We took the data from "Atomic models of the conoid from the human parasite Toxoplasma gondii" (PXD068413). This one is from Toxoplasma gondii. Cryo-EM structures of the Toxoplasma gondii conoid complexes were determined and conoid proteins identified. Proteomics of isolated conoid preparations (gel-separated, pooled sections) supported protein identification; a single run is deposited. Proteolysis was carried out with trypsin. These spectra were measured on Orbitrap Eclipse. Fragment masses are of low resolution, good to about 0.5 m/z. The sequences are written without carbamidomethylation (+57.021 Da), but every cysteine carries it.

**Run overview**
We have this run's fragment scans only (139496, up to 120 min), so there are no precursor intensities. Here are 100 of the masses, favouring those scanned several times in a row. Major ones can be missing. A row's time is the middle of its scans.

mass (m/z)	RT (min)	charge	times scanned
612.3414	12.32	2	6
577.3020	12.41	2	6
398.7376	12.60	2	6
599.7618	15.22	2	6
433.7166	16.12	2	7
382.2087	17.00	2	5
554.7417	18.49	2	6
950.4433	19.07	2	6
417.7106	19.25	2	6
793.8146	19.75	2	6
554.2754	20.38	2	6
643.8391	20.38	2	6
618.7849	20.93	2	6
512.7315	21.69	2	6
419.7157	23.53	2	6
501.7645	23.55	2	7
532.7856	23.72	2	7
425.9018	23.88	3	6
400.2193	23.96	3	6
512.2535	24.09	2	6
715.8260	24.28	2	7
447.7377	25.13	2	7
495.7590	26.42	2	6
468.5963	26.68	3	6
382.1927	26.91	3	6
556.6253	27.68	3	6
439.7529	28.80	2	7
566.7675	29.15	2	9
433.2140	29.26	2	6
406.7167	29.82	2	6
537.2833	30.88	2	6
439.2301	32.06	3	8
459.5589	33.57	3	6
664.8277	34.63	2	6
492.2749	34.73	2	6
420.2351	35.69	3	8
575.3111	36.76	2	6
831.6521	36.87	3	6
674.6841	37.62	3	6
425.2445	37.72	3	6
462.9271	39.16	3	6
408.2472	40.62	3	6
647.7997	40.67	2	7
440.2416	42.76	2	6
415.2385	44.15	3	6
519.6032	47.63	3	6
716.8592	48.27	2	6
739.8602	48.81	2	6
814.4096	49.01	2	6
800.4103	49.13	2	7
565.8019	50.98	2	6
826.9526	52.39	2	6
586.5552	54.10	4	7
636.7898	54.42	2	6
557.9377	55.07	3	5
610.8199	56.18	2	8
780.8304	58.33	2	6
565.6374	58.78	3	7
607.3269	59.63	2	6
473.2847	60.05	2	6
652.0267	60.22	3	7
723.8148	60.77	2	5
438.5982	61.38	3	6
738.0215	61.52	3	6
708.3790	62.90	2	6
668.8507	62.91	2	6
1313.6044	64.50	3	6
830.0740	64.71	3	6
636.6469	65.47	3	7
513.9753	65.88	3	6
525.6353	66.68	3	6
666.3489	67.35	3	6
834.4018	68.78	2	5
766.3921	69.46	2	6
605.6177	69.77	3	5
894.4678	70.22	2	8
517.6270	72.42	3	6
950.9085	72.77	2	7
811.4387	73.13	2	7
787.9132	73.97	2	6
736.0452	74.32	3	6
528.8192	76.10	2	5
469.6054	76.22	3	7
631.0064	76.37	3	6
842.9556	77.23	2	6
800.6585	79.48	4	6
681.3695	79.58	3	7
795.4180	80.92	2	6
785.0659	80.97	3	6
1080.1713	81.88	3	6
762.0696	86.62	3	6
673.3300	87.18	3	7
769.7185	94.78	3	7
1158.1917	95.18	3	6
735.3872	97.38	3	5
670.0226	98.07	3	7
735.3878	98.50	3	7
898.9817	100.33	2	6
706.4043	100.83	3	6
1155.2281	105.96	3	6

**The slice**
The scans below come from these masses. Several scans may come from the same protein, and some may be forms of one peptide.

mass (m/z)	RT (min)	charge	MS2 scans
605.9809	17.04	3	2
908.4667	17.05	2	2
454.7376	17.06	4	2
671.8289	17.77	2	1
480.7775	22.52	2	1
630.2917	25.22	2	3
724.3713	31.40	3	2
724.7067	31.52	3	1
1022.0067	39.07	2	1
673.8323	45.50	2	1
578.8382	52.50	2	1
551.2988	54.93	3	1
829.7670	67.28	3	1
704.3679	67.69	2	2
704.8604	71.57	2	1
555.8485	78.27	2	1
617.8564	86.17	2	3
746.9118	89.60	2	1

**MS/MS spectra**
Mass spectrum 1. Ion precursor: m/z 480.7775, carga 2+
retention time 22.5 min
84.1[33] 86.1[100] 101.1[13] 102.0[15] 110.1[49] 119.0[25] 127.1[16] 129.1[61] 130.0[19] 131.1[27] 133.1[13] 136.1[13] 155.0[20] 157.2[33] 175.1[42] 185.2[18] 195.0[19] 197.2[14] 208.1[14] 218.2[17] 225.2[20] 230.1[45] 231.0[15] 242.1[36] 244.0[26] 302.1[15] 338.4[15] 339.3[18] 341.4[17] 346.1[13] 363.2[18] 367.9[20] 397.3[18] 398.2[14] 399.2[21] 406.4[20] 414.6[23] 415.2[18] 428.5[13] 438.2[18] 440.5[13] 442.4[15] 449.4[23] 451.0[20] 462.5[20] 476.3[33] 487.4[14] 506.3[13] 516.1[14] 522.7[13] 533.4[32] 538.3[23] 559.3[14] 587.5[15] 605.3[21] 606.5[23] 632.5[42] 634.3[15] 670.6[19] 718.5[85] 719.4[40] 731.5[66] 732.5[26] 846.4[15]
ID: TQVVGLTSR (confidence 0.90)
From: Uncharacterized protein (TGRH88_071980, A0A7J6K2E6)
What each peak is: 86.1 [L/I immonium] | 157.2 [y1-H2O] | 175.1 [y1] | 230.1 [b2] | 363.2 [y3] | 476.3 [y4] | 533.4 [y5] | 632.5 [y6] | 731.5 [y7] | 732.5 [y7 iso1]

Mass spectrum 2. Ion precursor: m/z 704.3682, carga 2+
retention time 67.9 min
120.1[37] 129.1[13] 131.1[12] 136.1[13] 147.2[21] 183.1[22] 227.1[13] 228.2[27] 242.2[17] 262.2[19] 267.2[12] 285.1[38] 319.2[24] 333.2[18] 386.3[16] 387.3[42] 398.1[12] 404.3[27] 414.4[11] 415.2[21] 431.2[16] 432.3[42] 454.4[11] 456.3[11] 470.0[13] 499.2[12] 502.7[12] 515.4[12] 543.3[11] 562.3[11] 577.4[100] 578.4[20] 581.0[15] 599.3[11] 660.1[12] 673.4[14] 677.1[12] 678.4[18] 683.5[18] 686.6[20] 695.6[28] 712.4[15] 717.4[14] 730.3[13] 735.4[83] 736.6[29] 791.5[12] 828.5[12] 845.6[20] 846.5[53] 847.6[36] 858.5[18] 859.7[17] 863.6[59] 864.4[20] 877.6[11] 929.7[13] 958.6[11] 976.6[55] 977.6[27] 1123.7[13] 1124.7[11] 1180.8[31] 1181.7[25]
ID: LNGFIQGTPFADK (confidence 0.99)
From: Superoxide dismutase [Fe] (SOD2, A0A125YNW0)
What each peak is: 120.1 [F immonium] | 129.1 [y1-H2O] | 147.2 [y1] | 228.2 [b2] | 262.2 [y2] | 267.2 [b3-H2O] | 285.1 [b3] | 333.2 [y3] | 404.3 [a4] | 415.2 [b4-NH3] | 432.3 [b4] | 577.4 [y5] | 578.4 [y5 iso1] | 673.4 [b6] | 678.4 [y6] | 695.6 [parent-H2O++] | 712.4 [b7-H2O] | 717.4 [y7-H2O] | 730.3 [b7] | 735.4 [y7] | 736.6 [y7 iso1] | 863.6 [y8] | 864.4 [y8 iso1] | 976.6 [y9] | 977.6 [y9 iso1] | 1123.7 [y10] | 1124.7 [y10 iso1] | 1180.8 [y11] | 1181.7 [y11 iso1]

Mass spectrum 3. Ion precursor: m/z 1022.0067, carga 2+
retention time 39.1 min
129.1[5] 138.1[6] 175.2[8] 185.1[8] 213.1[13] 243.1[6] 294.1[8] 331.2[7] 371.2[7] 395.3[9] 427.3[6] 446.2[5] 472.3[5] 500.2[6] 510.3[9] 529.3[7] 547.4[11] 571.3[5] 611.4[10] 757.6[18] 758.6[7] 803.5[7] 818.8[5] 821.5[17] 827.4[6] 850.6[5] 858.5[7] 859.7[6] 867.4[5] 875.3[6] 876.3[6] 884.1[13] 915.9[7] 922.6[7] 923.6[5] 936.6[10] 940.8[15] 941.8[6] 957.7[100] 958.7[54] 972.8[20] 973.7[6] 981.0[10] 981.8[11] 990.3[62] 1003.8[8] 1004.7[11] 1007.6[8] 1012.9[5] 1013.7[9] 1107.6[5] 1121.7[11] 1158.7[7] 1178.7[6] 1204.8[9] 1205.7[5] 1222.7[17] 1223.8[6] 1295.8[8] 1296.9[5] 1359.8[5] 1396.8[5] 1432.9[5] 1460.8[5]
ID: IVLEQTHDANTPITDTM[Oxidation]K (confidence 0.99)
From: Superoxide dismutase [Fe] (SOD2, A0A125YNW0)
What each peak is: 129.1 [y1-H2O] | 185.1 [a2] | 213.1 [b2] | 294.1 [y2] | 395.3 [y3] | 427.3 [a4] | 510.3 [y4] | 611.4 [y5] | 821.5 [b7 or y7] | 915.9 [y16++] | 922.6 [y8] | 923.6 [y8 iso1] | 936.6 [b8] | 1007.6 [b9] | 1107.6 [y10] | 1121.7 [b10] | 1204.8 [b11-H2O] | 1222.7 [y11 or b11] | 1359.8 [y12] | 1432.9 [b13] | 1460.8 [y13]

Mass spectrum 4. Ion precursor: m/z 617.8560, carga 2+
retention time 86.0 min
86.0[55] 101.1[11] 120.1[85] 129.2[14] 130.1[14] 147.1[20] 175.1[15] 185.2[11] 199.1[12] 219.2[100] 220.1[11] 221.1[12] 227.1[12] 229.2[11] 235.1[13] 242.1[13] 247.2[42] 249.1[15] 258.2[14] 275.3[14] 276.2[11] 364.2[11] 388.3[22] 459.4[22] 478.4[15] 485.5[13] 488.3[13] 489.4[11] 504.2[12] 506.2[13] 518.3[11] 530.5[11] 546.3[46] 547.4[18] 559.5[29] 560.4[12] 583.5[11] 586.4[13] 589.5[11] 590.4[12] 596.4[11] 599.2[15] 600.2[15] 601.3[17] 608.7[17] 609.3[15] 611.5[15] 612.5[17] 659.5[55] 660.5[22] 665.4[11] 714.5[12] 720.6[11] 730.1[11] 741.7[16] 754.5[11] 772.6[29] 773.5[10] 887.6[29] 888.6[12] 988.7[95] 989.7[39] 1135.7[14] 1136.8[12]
ID: VFTDLLSALQK (confidence 0.99)
From: Uncharacterized protein (TGRH88_071980, A0A7J6K2E6)
What each peak is: 86.0 [L/I immonium] | 120.1 [F immonium] | 130.1 [y1-NH3] | 147.1 [y1] | 219.2 [a2] | 229.2 [b2-H2O] | 247.2 [b2] | 258.2 [y2-NH3] | 275.3 [y2] | 388.3 [y3] | 459.4 [y4] | 546.3 [y5] | 547.4 [y5 iso1] | 659.5 [y6] | 660.5 [y6 iso1] | 754.5 [y7-H2O] | 772.6 [y7] | 773.5 [y7 iso1] | 887.6 [y8] | 888.6 [y8 iso1] | 988.7 [y9] | 989.7 [y9 iso1] | 1135.7 [y10] | 1136.8 [y10 iso1]

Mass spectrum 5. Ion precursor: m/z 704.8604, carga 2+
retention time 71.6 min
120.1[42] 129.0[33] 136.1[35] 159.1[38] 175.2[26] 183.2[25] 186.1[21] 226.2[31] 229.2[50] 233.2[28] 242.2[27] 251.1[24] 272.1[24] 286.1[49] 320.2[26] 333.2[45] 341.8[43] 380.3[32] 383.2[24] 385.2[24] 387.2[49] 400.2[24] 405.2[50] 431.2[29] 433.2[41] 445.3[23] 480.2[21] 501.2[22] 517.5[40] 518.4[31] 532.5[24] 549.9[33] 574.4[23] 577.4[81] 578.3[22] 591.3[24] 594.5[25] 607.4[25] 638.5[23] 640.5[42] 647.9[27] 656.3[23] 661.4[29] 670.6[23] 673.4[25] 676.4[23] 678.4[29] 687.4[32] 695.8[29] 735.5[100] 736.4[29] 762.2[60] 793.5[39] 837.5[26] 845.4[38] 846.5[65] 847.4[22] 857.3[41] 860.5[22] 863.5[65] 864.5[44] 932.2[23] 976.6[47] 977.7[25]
Compared with scan 2, this peptide measures about 0.98 Da heavier. Recurring here: that scan's y3, y5, y6, y7, y8 and y9.
ID: LN[Deamidated]GFIQGTPFADK (confidence 0.98)
From: Superoxide dismutase [Fe] (SOD2, A0A125YNW0)
What each peak is: 120.1 [F immonium] | 229.2 [b2] | 286.1 [b3] | 333.2 [y3] | 405.2 [a4] | 433.2 [b4] | 480.2 [y4] | 577.4 [y5] | 578.3 [y5 iso1] | 656.3 [b6-H2O] | 661.4 [y6-NH3] | 678.4 [y6] | 695.8 [parent-H2O++] | 735.5 [y7] | 736.4 [y7 iso1] | 863.5 [y8] | 864.5 [y8 iso1] | 976.6 [y9] | 977.7 [y9 iso1]

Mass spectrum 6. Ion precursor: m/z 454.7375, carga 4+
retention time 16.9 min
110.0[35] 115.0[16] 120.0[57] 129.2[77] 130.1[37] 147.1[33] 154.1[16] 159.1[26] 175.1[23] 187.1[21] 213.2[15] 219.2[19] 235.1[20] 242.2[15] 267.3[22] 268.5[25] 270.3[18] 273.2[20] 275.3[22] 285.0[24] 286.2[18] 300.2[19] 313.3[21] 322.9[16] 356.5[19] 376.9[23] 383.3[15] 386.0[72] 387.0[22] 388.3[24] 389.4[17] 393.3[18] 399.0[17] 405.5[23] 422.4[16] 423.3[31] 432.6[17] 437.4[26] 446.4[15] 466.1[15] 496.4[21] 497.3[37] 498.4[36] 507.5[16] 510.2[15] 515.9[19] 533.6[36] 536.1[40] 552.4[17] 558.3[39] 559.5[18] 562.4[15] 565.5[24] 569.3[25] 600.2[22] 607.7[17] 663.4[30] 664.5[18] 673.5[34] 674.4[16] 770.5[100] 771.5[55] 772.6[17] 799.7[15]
ID: SM[Oxidation]KPASAGGGGEPDGLLKK (confidence 0.99)
From: Superoxide dismutase [Fe] (SOD2, A0A125YNW0)
What each peak is: 129.2 [y1-H2O] | 147.1 [y1] | 235.1 [b2] | 275.3 [y2] | 386.0 [y7++] | 388.3 [y3] | 393.3 [b9-H2O++] | 507.5 [y10++] | 536.1 [y11++] | 558.3 [y5] | 559.5 [y5 iso1] | 600.2 [y13++] | 673.5 [y6] | 674.4 [y6 iso1] | 770.5 [y7]

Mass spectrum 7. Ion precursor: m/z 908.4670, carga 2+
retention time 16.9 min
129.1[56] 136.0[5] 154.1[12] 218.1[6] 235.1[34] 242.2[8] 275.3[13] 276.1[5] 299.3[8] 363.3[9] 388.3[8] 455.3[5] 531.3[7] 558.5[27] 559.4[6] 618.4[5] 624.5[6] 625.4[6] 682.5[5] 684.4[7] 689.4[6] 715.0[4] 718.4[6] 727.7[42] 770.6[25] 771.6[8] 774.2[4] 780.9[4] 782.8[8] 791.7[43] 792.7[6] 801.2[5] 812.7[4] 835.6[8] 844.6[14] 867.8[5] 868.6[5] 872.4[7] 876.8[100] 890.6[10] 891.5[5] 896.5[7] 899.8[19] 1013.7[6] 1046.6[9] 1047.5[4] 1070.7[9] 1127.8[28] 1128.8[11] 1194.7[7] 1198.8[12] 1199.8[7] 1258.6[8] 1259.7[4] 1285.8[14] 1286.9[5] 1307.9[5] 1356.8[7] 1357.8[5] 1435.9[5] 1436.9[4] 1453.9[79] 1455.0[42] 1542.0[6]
Same neutral mass as scan 6, in a different charge state and at about the same time. Shared peaks include scan 6's b2, y2, y3, y5 and y7.
ID: SM[Oxidation]KPASAGGGGEPDGLLKK (confidence 0.99)
From: Superoxide dismutase [Fe] (SOD2, A0A125YNW0)
What each peak is: 129.1 [y1-H2O] | 235.1 [b2] | 275.3 [y2] | 363.3 [b3] | 388.3 [y3] | 531.3 [b5] | 558.5 [y5] | 559.4 [y5 iso1] | 618.4 [b6] | 689.4 [b7] | 718.4 [a8] | 727.7 [y16++] | 770.6 [y7] | 771.6 [y7 iso1] | 791.7 [y17++] | 899.8 [parent-H2O++] | 1013.7 [y10] | 1046.6 [b12] | 1047.5 [b12 iso1] | 1070.7 [y11] | 1127.8 [y12] | 1128.8 [y12 iso1] | 1198.8 [y13] | 1199.8 [y13 iso1] | 1258.6 [b14] | 1259.7 [b14 iso1] | 1285.8 [y14] | 1286.9 [y14 iso1] | 1356.8 [y15] | 1357.8 [y15 iso1] | 1435.9 [y16-H2O] | 1453.9 [y16] | 1455.0 [y16 iso1] | 1542.0 [b17]

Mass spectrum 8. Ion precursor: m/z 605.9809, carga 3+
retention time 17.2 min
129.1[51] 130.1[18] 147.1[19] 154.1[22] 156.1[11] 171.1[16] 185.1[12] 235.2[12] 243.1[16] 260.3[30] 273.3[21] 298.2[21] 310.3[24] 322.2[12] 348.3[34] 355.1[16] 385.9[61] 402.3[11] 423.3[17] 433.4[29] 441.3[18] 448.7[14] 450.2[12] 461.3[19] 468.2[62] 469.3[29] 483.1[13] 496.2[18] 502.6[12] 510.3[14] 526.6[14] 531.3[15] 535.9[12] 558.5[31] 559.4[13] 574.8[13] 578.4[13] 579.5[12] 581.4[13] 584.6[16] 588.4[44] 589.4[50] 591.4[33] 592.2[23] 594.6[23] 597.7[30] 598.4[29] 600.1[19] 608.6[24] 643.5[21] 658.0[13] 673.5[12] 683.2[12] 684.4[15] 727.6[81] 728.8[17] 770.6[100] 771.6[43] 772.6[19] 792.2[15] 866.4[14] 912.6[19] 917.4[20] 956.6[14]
Same neutral mass as scan 6, at another charge and at about the same time. Recurring here: scan 6's b2, y1, y5, y6, y7, y7++ and y11++.
ID: SM[Oxidation]KPASAGGGGEPDGLLKK (confidence 0.99)
From: Superoxide dismutase [Fe] (SOD2, A0A125YNW0)
What each peak is: 129.1 [y1-H2O] | 147.1 [y1] | 235.2 [b2] | 385.9 [y7++] | 402.3 [b9++] | 531.3 [b5] | 535.9 [y11++] | 558.5 [y5] | 559.4 [y5 iso1] | 643.5 [y14++] | 673.5 [y6] | 727.6 [y16++] | 770.6 [y7] | 917.4 [b11] | 956.6 [y9]

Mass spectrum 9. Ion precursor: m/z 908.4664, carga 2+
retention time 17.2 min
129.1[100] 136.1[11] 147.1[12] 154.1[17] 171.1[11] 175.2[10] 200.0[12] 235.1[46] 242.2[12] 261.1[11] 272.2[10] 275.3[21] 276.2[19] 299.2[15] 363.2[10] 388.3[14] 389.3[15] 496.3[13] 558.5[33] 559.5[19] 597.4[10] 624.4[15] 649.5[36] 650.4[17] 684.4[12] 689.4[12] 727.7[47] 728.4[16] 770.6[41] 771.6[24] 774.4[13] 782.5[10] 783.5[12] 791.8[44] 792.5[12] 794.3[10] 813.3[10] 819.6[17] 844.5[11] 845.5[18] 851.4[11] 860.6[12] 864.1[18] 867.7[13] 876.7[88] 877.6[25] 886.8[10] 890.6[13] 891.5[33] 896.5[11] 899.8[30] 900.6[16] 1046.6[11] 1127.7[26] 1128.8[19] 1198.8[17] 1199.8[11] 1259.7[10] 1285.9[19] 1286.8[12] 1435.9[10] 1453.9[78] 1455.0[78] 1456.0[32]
The same precursor as scan 7 and at about the same time. Shared peaks include scan 7's y5, y7, y12, y13, y14, y16, y16++ and y17++.
ID: SM[Oxidation]KPASAGGGGEPDGLLKK (confidence 0.99)
From: Superoxide dismutase [Fe] (SOD2, A0A125YNW0)
What each peak is: 129.1 [y1-H2O] | 147.1 [y1] | 235.1 [b2] | 275.3 [y2] | 363.2 [b3] | 388.3 [y3] | 558.5 [y5] | 689.4 [b7] | 727.7 [y16++] | 770.6 [y7] | 771.6 [y7 iso1] | 791.8 [y17++] | 860.6 [b10] | 899.8 [parent-H2O++] | 1046.6 [b12] | 1127.7 [y12] | 1128.8 [y12 iso1] | 1198.8 [y13] | 1199.8 [y13 iso1] | 1285.9 [y14] | 1286.8 [y14 iso1] | 1453.9 [y16] | 1455.0 [y16 iso1]

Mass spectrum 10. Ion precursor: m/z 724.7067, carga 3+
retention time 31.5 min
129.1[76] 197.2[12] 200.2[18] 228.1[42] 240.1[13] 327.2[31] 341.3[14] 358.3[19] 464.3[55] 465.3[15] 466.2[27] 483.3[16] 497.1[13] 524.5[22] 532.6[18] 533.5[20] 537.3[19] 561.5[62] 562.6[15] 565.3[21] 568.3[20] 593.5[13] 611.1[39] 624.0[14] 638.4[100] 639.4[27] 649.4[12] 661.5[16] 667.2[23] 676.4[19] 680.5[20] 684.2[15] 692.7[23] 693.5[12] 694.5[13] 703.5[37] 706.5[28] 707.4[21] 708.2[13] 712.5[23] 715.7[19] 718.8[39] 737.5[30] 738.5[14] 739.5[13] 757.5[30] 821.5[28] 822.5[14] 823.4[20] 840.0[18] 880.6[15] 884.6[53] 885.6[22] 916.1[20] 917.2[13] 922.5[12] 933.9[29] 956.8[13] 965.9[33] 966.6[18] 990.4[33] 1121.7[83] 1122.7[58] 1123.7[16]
ID: KIVLEQTHDANTPITDTM[Oxidation]K with an M+1 precursor (confidence 0.99)
From: Superoxide dismutase [Fe] (SOD2, A0A125YNW0)
What each peak is: 129.1 [y1-H2O] | 228.1 [b4++] | 341.3 [b3] | 565.3 [b5-H2O] | 568.3 [b10++] | 611.1 [y5] | 680.5 [y12++] | 694.5 [b6-NH3] | 821.5 [y7] | 822.5 [y7 iso1] | 916.1 [y16++] | 922.5 [y8] | 965.9 [y17++]

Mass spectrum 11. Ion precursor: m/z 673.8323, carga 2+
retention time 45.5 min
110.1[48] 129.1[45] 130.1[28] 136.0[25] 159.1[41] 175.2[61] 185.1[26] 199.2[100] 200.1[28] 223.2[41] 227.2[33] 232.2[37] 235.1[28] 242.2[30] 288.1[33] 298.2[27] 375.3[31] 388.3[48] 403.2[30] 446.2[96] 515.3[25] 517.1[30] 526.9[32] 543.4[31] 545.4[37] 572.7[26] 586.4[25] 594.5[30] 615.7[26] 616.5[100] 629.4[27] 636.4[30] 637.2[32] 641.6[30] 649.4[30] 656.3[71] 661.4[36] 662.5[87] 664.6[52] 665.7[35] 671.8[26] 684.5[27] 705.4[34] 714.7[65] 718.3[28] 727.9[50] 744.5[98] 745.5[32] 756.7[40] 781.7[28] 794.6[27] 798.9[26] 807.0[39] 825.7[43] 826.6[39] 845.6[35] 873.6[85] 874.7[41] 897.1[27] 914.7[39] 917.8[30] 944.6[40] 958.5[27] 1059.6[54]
ID: TGEDAEQAVASLR (confidence 0.99)
From: Uncharacterized protein (TGRH88_071980, A0A7J6K2E6)
What each peak is: 159.1 [b2] | 175.2 [y1] | 288.1 [b3] | 375.3 [y3] | 403.2 [b4] | 446.2 [y4] | 545.4 [y5] | 616.5 [y6] | 744.5 [y7] | 745.5 [y7 iso1] | 873.6 [y8] | 874.7 [y8 iso1] | 944.6 [y9] | 1059.6 [y10]

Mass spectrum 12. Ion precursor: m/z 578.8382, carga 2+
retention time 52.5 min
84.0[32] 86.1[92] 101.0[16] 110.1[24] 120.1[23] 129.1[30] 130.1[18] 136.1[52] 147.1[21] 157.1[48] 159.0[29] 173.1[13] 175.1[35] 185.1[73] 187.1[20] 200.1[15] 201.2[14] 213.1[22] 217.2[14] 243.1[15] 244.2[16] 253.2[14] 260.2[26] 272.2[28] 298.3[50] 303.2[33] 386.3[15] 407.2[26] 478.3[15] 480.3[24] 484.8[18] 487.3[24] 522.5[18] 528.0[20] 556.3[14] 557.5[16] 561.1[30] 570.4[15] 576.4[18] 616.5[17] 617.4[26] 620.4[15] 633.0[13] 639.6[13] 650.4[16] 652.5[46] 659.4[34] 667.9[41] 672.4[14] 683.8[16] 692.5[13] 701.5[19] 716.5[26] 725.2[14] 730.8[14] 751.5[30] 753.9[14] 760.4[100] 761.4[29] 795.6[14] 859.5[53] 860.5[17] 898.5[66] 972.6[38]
ID: ALLVTQLDQR (confidence 0.99)
From: Uncharacterized protein (TGRH88_071980, A0A7J6K2E6)
What each peak is: 86.1 [L/I immonium] | 157.1 [a2 or y1-H2O] | 175.1 [y1] | 185.1 [b2] | 298.3 [b3] | 303.2 [y2] | 480.3 [b5-H2O] | 659.4 [y5] | 760.4 [y6] | 761.4 [y6 iso1] | 859.5 [y7] | 860.5 [y7 iso1] | 972.6 [y8]

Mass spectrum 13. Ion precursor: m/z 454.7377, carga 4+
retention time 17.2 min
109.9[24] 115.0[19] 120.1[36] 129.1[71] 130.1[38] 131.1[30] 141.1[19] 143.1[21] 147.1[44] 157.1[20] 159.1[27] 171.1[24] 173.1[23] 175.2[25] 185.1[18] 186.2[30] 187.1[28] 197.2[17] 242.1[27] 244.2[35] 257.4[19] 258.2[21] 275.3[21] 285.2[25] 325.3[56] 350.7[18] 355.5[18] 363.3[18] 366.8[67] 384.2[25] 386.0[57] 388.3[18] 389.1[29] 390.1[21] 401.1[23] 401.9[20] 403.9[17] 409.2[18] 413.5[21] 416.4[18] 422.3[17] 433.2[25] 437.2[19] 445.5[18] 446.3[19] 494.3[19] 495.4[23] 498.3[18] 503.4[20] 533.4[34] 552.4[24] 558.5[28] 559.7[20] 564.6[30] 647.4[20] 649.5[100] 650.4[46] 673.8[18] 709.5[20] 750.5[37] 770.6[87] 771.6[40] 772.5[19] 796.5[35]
The same precursor as scan 6 and at about the same time. The peaks in common include that scan's y1, y2, y3, y5, y7 and y7++.
ID: SM[Oxidation]KPASAGGGGEPDGLLKK (confidence 0.99)
From: Superoxide dismutase [Fe] (SOD2, A0A125YNW0)
What each peak is: 129.1 [y1-H2O] | 147.1 [y1] | 258.2 [y2-NH3] | 275.3 [y2] | 363.3 [b3] | 386.0 [y7++] | 388.3 [y3] | 558.5 [y5] | 564.6 [y12++] | 649.5 [b15-H2O++] | 770.6 [y7]

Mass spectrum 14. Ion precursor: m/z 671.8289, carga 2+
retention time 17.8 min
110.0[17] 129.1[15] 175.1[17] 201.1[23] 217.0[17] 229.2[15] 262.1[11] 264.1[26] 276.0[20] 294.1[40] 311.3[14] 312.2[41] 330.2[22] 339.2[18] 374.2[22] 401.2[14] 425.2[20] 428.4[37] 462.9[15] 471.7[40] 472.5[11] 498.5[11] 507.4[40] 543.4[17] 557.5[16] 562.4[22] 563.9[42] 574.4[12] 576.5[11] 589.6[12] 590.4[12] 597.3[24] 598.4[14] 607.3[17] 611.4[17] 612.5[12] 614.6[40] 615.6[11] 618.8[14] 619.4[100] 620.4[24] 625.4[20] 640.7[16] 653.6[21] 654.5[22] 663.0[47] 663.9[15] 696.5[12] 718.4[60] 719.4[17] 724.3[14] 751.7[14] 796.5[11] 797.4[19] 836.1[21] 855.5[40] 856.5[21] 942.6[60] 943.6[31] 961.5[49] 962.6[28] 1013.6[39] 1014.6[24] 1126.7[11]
ID: DTLASHVGHYSR (confidence 0.99)
From: Splicing factor subunit (TGME49_314830, A0A125YHT5)
What each peak is: 110.0 [H immonium] | 175.1 [y1] | 217.0 [b2] | 262.1 [y2] | 312.2 [b3-H2O] | 330.2 [b3] | 401.2 [b4] | 425.2 [y3] | 428.4 [y7++] | 471.7 [y8++] | 507.4 [y9++] | 562.4 [y4] | 563.9 [y10++] | 607.3 [b6-H2O] | 614.6 [y11++] | 619.4 [y5] | 620.4 [y5 iso1] | 625.4 [b6] | 663.0 [parent-H2O++] | 718.4 [y6] | 719.4 [y6 iso1] | 724.3 [b7] | 855.5 [y7] | 856.5 [y7 iso1] | 942.6 [y8] | 943.6 [y8 iso1] | 1013.6 [y9] | 1014.6 [y9 iso1] | 1126.7 [y10]

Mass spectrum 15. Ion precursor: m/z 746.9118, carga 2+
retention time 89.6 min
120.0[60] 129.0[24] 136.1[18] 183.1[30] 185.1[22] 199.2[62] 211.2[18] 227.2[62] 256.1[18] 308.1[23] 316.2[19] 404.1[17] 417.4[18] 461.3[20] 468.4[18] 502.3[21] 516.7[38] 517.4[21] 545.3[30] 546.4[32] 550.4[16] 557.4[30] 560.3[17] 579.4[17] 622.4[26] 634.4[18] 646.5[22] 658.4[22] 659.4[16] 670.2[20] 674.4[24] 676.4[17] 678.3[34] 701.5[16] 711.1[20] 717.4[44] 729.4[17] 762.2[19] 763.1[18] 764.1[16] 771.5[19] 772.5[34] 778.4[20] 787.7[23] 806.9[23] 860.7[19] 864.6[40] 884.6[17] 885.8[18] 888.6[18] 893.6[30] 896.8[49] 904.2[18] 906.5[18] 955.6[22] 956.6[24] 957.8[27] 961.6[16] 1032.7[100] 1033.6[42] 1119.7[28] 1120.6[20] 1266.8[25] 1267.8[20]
ID: LLFSPAFALAASER (confidence 0.99)
From: Uncharacterized protein (TGRH88_071980, A0A7J6K2E6)
What each peak is: 120.0 [F immonium] | 199.2 [a2] | 227.2 [b2] | 461.3 [b4] | 468.4 [y9++] | 516.7 [y10++] | 560.3 [y11++] | 646.5 [y6] | 717.4 [y7] | 864.6 [y8] | 1032.7 [y10] | 1033.6 [y10 iso1] | 1119.7 [y11] | 1120.6 [y11 iso1] | 1266.8 [y12] | 1267.8 [y12 iso1]

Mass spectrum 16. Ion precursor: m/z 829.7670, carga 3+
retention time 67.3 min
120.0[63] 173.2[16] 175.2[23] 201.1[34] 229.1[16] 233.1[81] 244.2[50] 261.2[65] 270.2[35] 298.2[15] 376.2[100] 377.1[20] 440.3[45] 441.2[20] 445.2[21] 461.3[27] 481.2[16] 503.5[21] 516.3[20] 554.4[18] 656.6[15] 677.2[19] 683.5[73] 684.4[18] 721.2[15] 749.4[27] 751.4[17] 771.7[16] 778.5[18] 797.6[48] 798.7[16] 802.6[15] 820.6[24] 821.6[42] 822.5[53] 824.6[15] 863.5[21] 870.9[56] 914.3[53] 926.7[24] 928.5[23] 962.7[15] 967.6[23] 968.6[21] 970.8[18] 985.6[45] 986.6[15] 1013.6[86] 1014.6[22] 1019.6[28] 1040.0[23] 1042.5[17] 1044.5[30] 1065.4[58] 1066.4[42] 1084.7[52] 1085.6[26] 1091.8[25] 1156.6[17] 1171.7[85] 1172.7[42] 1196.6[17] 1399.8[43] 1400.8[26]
ID: ISSLFLSPAASLSSSSSSSSVETKK (confidence 0.90)
From: Uncharacterized protein (TGRH88_071980, A0A7J6K2E6)
What each peak is: 120.0 [F immonium] | 173.2 [a2] | 201.1 [b2] | 270.2 [b3-H2O] | 376.2 [y3] | 377.1 [y3 iso1] | 778.5 [y7] | 870.9 [y18++] | 914.3 [y19++] | 970.8 [y20++] | 1044.5 [y21++] | 1091.8 [y22-H2O++]

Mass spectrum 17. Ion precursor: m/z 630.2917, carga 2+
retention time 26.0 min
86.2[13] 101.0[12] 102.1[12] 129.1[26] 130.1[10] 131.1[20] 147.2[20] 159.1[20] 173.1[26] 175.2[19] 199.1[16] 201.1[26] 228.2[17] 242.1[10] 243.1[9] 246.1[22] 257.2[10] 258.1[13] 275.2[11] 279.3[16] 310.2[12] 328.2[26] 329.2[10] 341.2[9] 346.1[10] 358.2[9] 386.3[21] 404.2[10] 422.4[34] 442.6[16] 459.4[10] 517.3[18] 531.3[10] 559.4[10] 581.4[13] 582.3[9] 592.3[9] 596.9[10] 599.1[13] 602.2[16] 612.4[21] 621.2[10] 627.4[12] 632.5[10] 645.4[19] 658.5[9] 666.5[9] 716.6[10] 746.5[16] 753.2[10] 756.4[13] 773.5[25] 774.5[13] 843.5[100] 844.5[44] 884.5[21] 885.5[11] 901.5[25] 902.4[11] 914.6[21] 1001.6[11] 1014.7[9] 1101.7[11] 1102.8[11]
ID: ESEAPDVEVER (confidence 0.80); alternatively none of these (confidence 0.20)
From: Uncharacterized protein (TGRH88_071980, A0A7J6K2E6), if the peptide is right
What each peak is: 102.1 [a1] | 175.2 [y1] | 199.1 [b2-H2O] | 328.2 [b3-H2O] | 346.1 [b3] | 386.3 [y3-NH3] | 422.4 [y7++] | 746.5 [y6] | 843.5 [y7] | 844.5 [y7 iso1] | 914.6 [y8]

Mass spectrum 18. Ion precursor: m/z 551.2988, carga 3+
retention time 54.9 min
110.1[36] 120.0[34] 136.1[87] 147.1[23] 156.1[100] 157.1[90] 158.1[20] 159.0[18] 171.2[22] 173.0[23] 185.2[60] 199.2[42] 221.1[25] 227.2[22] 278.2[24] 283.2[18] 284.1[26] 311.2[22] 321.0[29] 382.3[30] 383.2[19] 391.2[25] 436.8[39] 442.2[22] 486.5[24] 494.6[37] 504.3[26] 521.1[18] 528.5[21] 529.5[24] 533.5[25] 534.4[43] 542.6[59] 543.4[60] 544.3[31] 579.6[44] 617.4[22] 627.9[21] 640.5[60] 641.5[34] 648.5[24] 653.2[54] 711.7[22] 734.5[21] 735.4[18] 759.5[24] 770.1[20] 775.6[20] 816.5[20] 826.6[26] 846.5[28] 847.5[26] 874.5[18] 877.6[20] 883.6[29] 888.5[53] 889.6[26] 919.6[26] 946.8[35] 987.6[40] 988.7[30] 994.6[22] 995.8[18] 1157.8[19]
ID: LAYFAVVENENVKR (confidence 0.99)
From: Splicing factor subunit (TGME49_314830, A0A125YHT5)
What each peak is: 120.0 [F immonium] | 136.1 [Y immonium] | 185.2 [b2] | 494.6 [y8++] | 504.3 [b9++] | 579.6 [y10++] | 653.2 [y11++] | 734.5 [y12++] | 759.5 [y6] | 770.1 [y13++] | 888.5 [y7] | 889.6 [y7 iso1] | 987.6 [y8] | 988.7 [y8 iso1] | 1157.8 [y10]

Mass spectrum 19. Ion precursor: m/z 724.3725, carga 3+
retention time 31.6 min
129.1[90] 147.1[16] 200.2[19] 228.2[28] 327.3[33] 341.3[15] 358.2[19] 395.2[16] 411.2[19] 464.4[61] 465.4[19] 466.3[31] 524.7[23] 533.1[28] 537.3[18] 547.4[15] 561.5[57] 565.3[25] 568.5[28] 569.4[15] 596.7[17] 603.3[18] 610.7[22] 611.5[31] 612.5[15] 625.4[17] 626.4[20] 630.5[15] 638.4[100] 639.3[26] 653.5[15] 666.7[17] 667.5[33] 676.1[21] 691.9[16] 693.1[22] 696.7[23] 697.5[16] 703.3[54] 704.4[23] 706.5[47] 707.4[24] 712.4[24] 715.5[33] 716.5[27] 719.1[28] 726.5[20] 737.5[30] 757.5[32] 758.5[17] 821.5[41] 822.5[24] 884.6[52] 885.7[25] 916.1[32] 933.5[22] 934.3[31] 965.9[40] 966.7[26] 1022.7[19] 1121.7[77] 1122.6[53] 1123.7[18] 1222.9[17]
Relative to scan 3, this peptide measures about 128.10 Da heavier. Shared peaks include that scan's y3 and y16++. Shifted by that mass: scan 3's b2 to 341.3 (b3 here).
ID: KIVLEQTHDANTPITDTM[Oxidation]K (confidence 0.99)
From: Superoxide dismutase [Fe] (SOD2, A0A125YNW0)
What each peak is: 129.1 [y1-H2O] | 147.1 [y1] | 341.3 [b3] | 395.2 [y3] | 411.2 [y7++] | 533.1 [b9++] | 565.3 [b5-H2O] | 568.5 [b10++] | 611.5 [y5 or y11++] | 625.4 [b11++] | 715.5 [b13-H2O++] | 821.5 [y7] | 822.5 [y7 iso1] | 916.1 [y16++] | 965.9 [y17++]

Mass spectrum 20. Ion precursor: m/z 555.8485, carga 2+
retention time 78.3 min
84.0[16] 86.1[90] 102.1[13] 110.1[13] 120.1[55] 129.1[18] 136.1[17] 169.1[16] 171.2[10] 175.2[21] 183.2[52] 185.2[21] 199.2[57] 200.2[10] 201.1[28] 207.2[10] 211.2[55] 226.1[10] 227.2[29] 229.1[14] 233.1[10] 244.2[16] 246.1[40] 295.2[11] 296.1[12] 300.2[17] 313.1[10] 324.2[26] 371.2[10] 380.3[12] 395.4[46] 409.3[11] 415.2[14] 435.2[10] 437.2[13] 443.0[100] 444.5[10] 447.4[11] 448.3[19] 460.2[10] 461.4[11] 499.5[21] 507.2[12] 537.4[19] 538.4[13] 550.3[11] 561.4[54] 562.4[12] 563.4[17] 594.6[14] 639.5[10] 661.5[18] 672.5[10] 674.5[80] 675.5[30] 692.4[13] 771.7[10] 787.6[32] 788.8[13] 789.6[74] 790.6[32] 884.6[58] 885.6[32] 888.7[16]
ID: LLPLLLSDAR (confidence 0.99)
From: Uncharacterized protein (TGRH88_071980, A0A7J6K2E6)
What each peak is: 175.2 [y1] | 199.2 [a2] | 227.2 [b2] | 229.1 [y2-NH3] | 246.1 [y2] | 324.2 [b3] | 409.3 [a4] | 437.2 [b4] | 443.0 [y8++] | 448.3 [y4] | 499.5 [y9++] | 561.4 [y5] | 562.4 [y5 iso1] | 674.5 [y6] | 675.5 [y6 iso1] | 787.6 [y7] | 788.8 [y7 iso1] | 884.6 [y8] | 885.6 [y8 iso1]

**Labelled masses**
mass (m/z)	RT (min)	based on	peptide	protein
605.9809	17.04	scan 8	SM[Oxidation]KPASAGGGGEPDGLLKK	SOD2
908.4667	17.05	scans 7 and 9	SM[Oxidation]KPASAGGGGEPDGLLKK	SOD2
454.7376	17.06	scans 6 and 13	SM[Oxidation]KPASAGGGGEPDGLLKK	SOD2
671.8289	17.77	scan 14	DTLASHVGHYSR	Splicing factor subunit (A0A125YHT5)
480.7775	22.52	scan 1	TQVVGLTSR	Uncharacterized protein (A0A7J6K2E6)
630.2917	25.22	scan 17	ESEAPDVEVER (uncertain)	Uncharacterized protein (A0A7J6K2E6), if the peptide is right
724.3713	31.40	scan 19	KIVLEQTHDANTPITDTM[Oxidation]K	SOD2
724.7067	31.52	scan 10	KIVLEQTHDANTPITDTM[Oxidation]K with an M+1 precursor	SOD2
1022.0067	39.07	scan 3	IVLEQTHDANTPITDTM[Oxidation]K	SOD2
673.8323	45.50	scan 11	TGEDAEQAVASLR	Uncharacterized protein (A0A7J6K2E6)
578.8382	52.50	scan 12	ALLVTQLDQR	Uncharacterized protein (A0A7J6K2E6)
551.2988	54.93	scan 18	LAYFAVVENENVKR	Splicing factor subunit (A0A125YHT5)
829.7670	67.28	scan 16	ISSLFLSPAASLSSSSSSSSVETKK	Uncharacterized protein (A0A7J6K2E6)
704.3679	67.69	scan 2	LNGFIQGTPFADK	SOD2
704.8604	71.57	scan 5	LN[Deamidated]GFIQGTPFADK	SOD2
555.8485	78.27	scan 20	LLPLLLSDAR	Uncharacterized protein (A0A7J6K2E6)
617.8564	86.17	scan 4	VFTDLLSALQK	Uncharacterized protein (A0A7J6K2E6)
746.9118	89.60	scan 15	LLFSPAFALAASER	Uncharacterized protein (A0A7J6K2E6)

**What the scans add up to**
- Scans 1, 4, 11, 12, 15, 16 and 20: 7 peptides of Uncharacterized protein (TGRH88_071980, A0A7J6K2E6). These scans cover residues 259-282, 373-382, 469-481, 780-804, 874-884 and 1160-1168 of its 1260 residues. Scan 17 may belong here too.
- Scans 2, 3, 5, 6, 7, 8, 9, 10, 13 and 19: 4 peptides of Superoxide dismutase [Fe] (SOD2, A0A125YNW0). These scans cover residues 123-135, 164-182 and 221-239 of its 287 residues.
- Scans 14 and 18: 2 peptides of Splicing factor subunit (TGME49_314830, A0A125YHT5). These scans cover residues 40-65 of its 108 residues.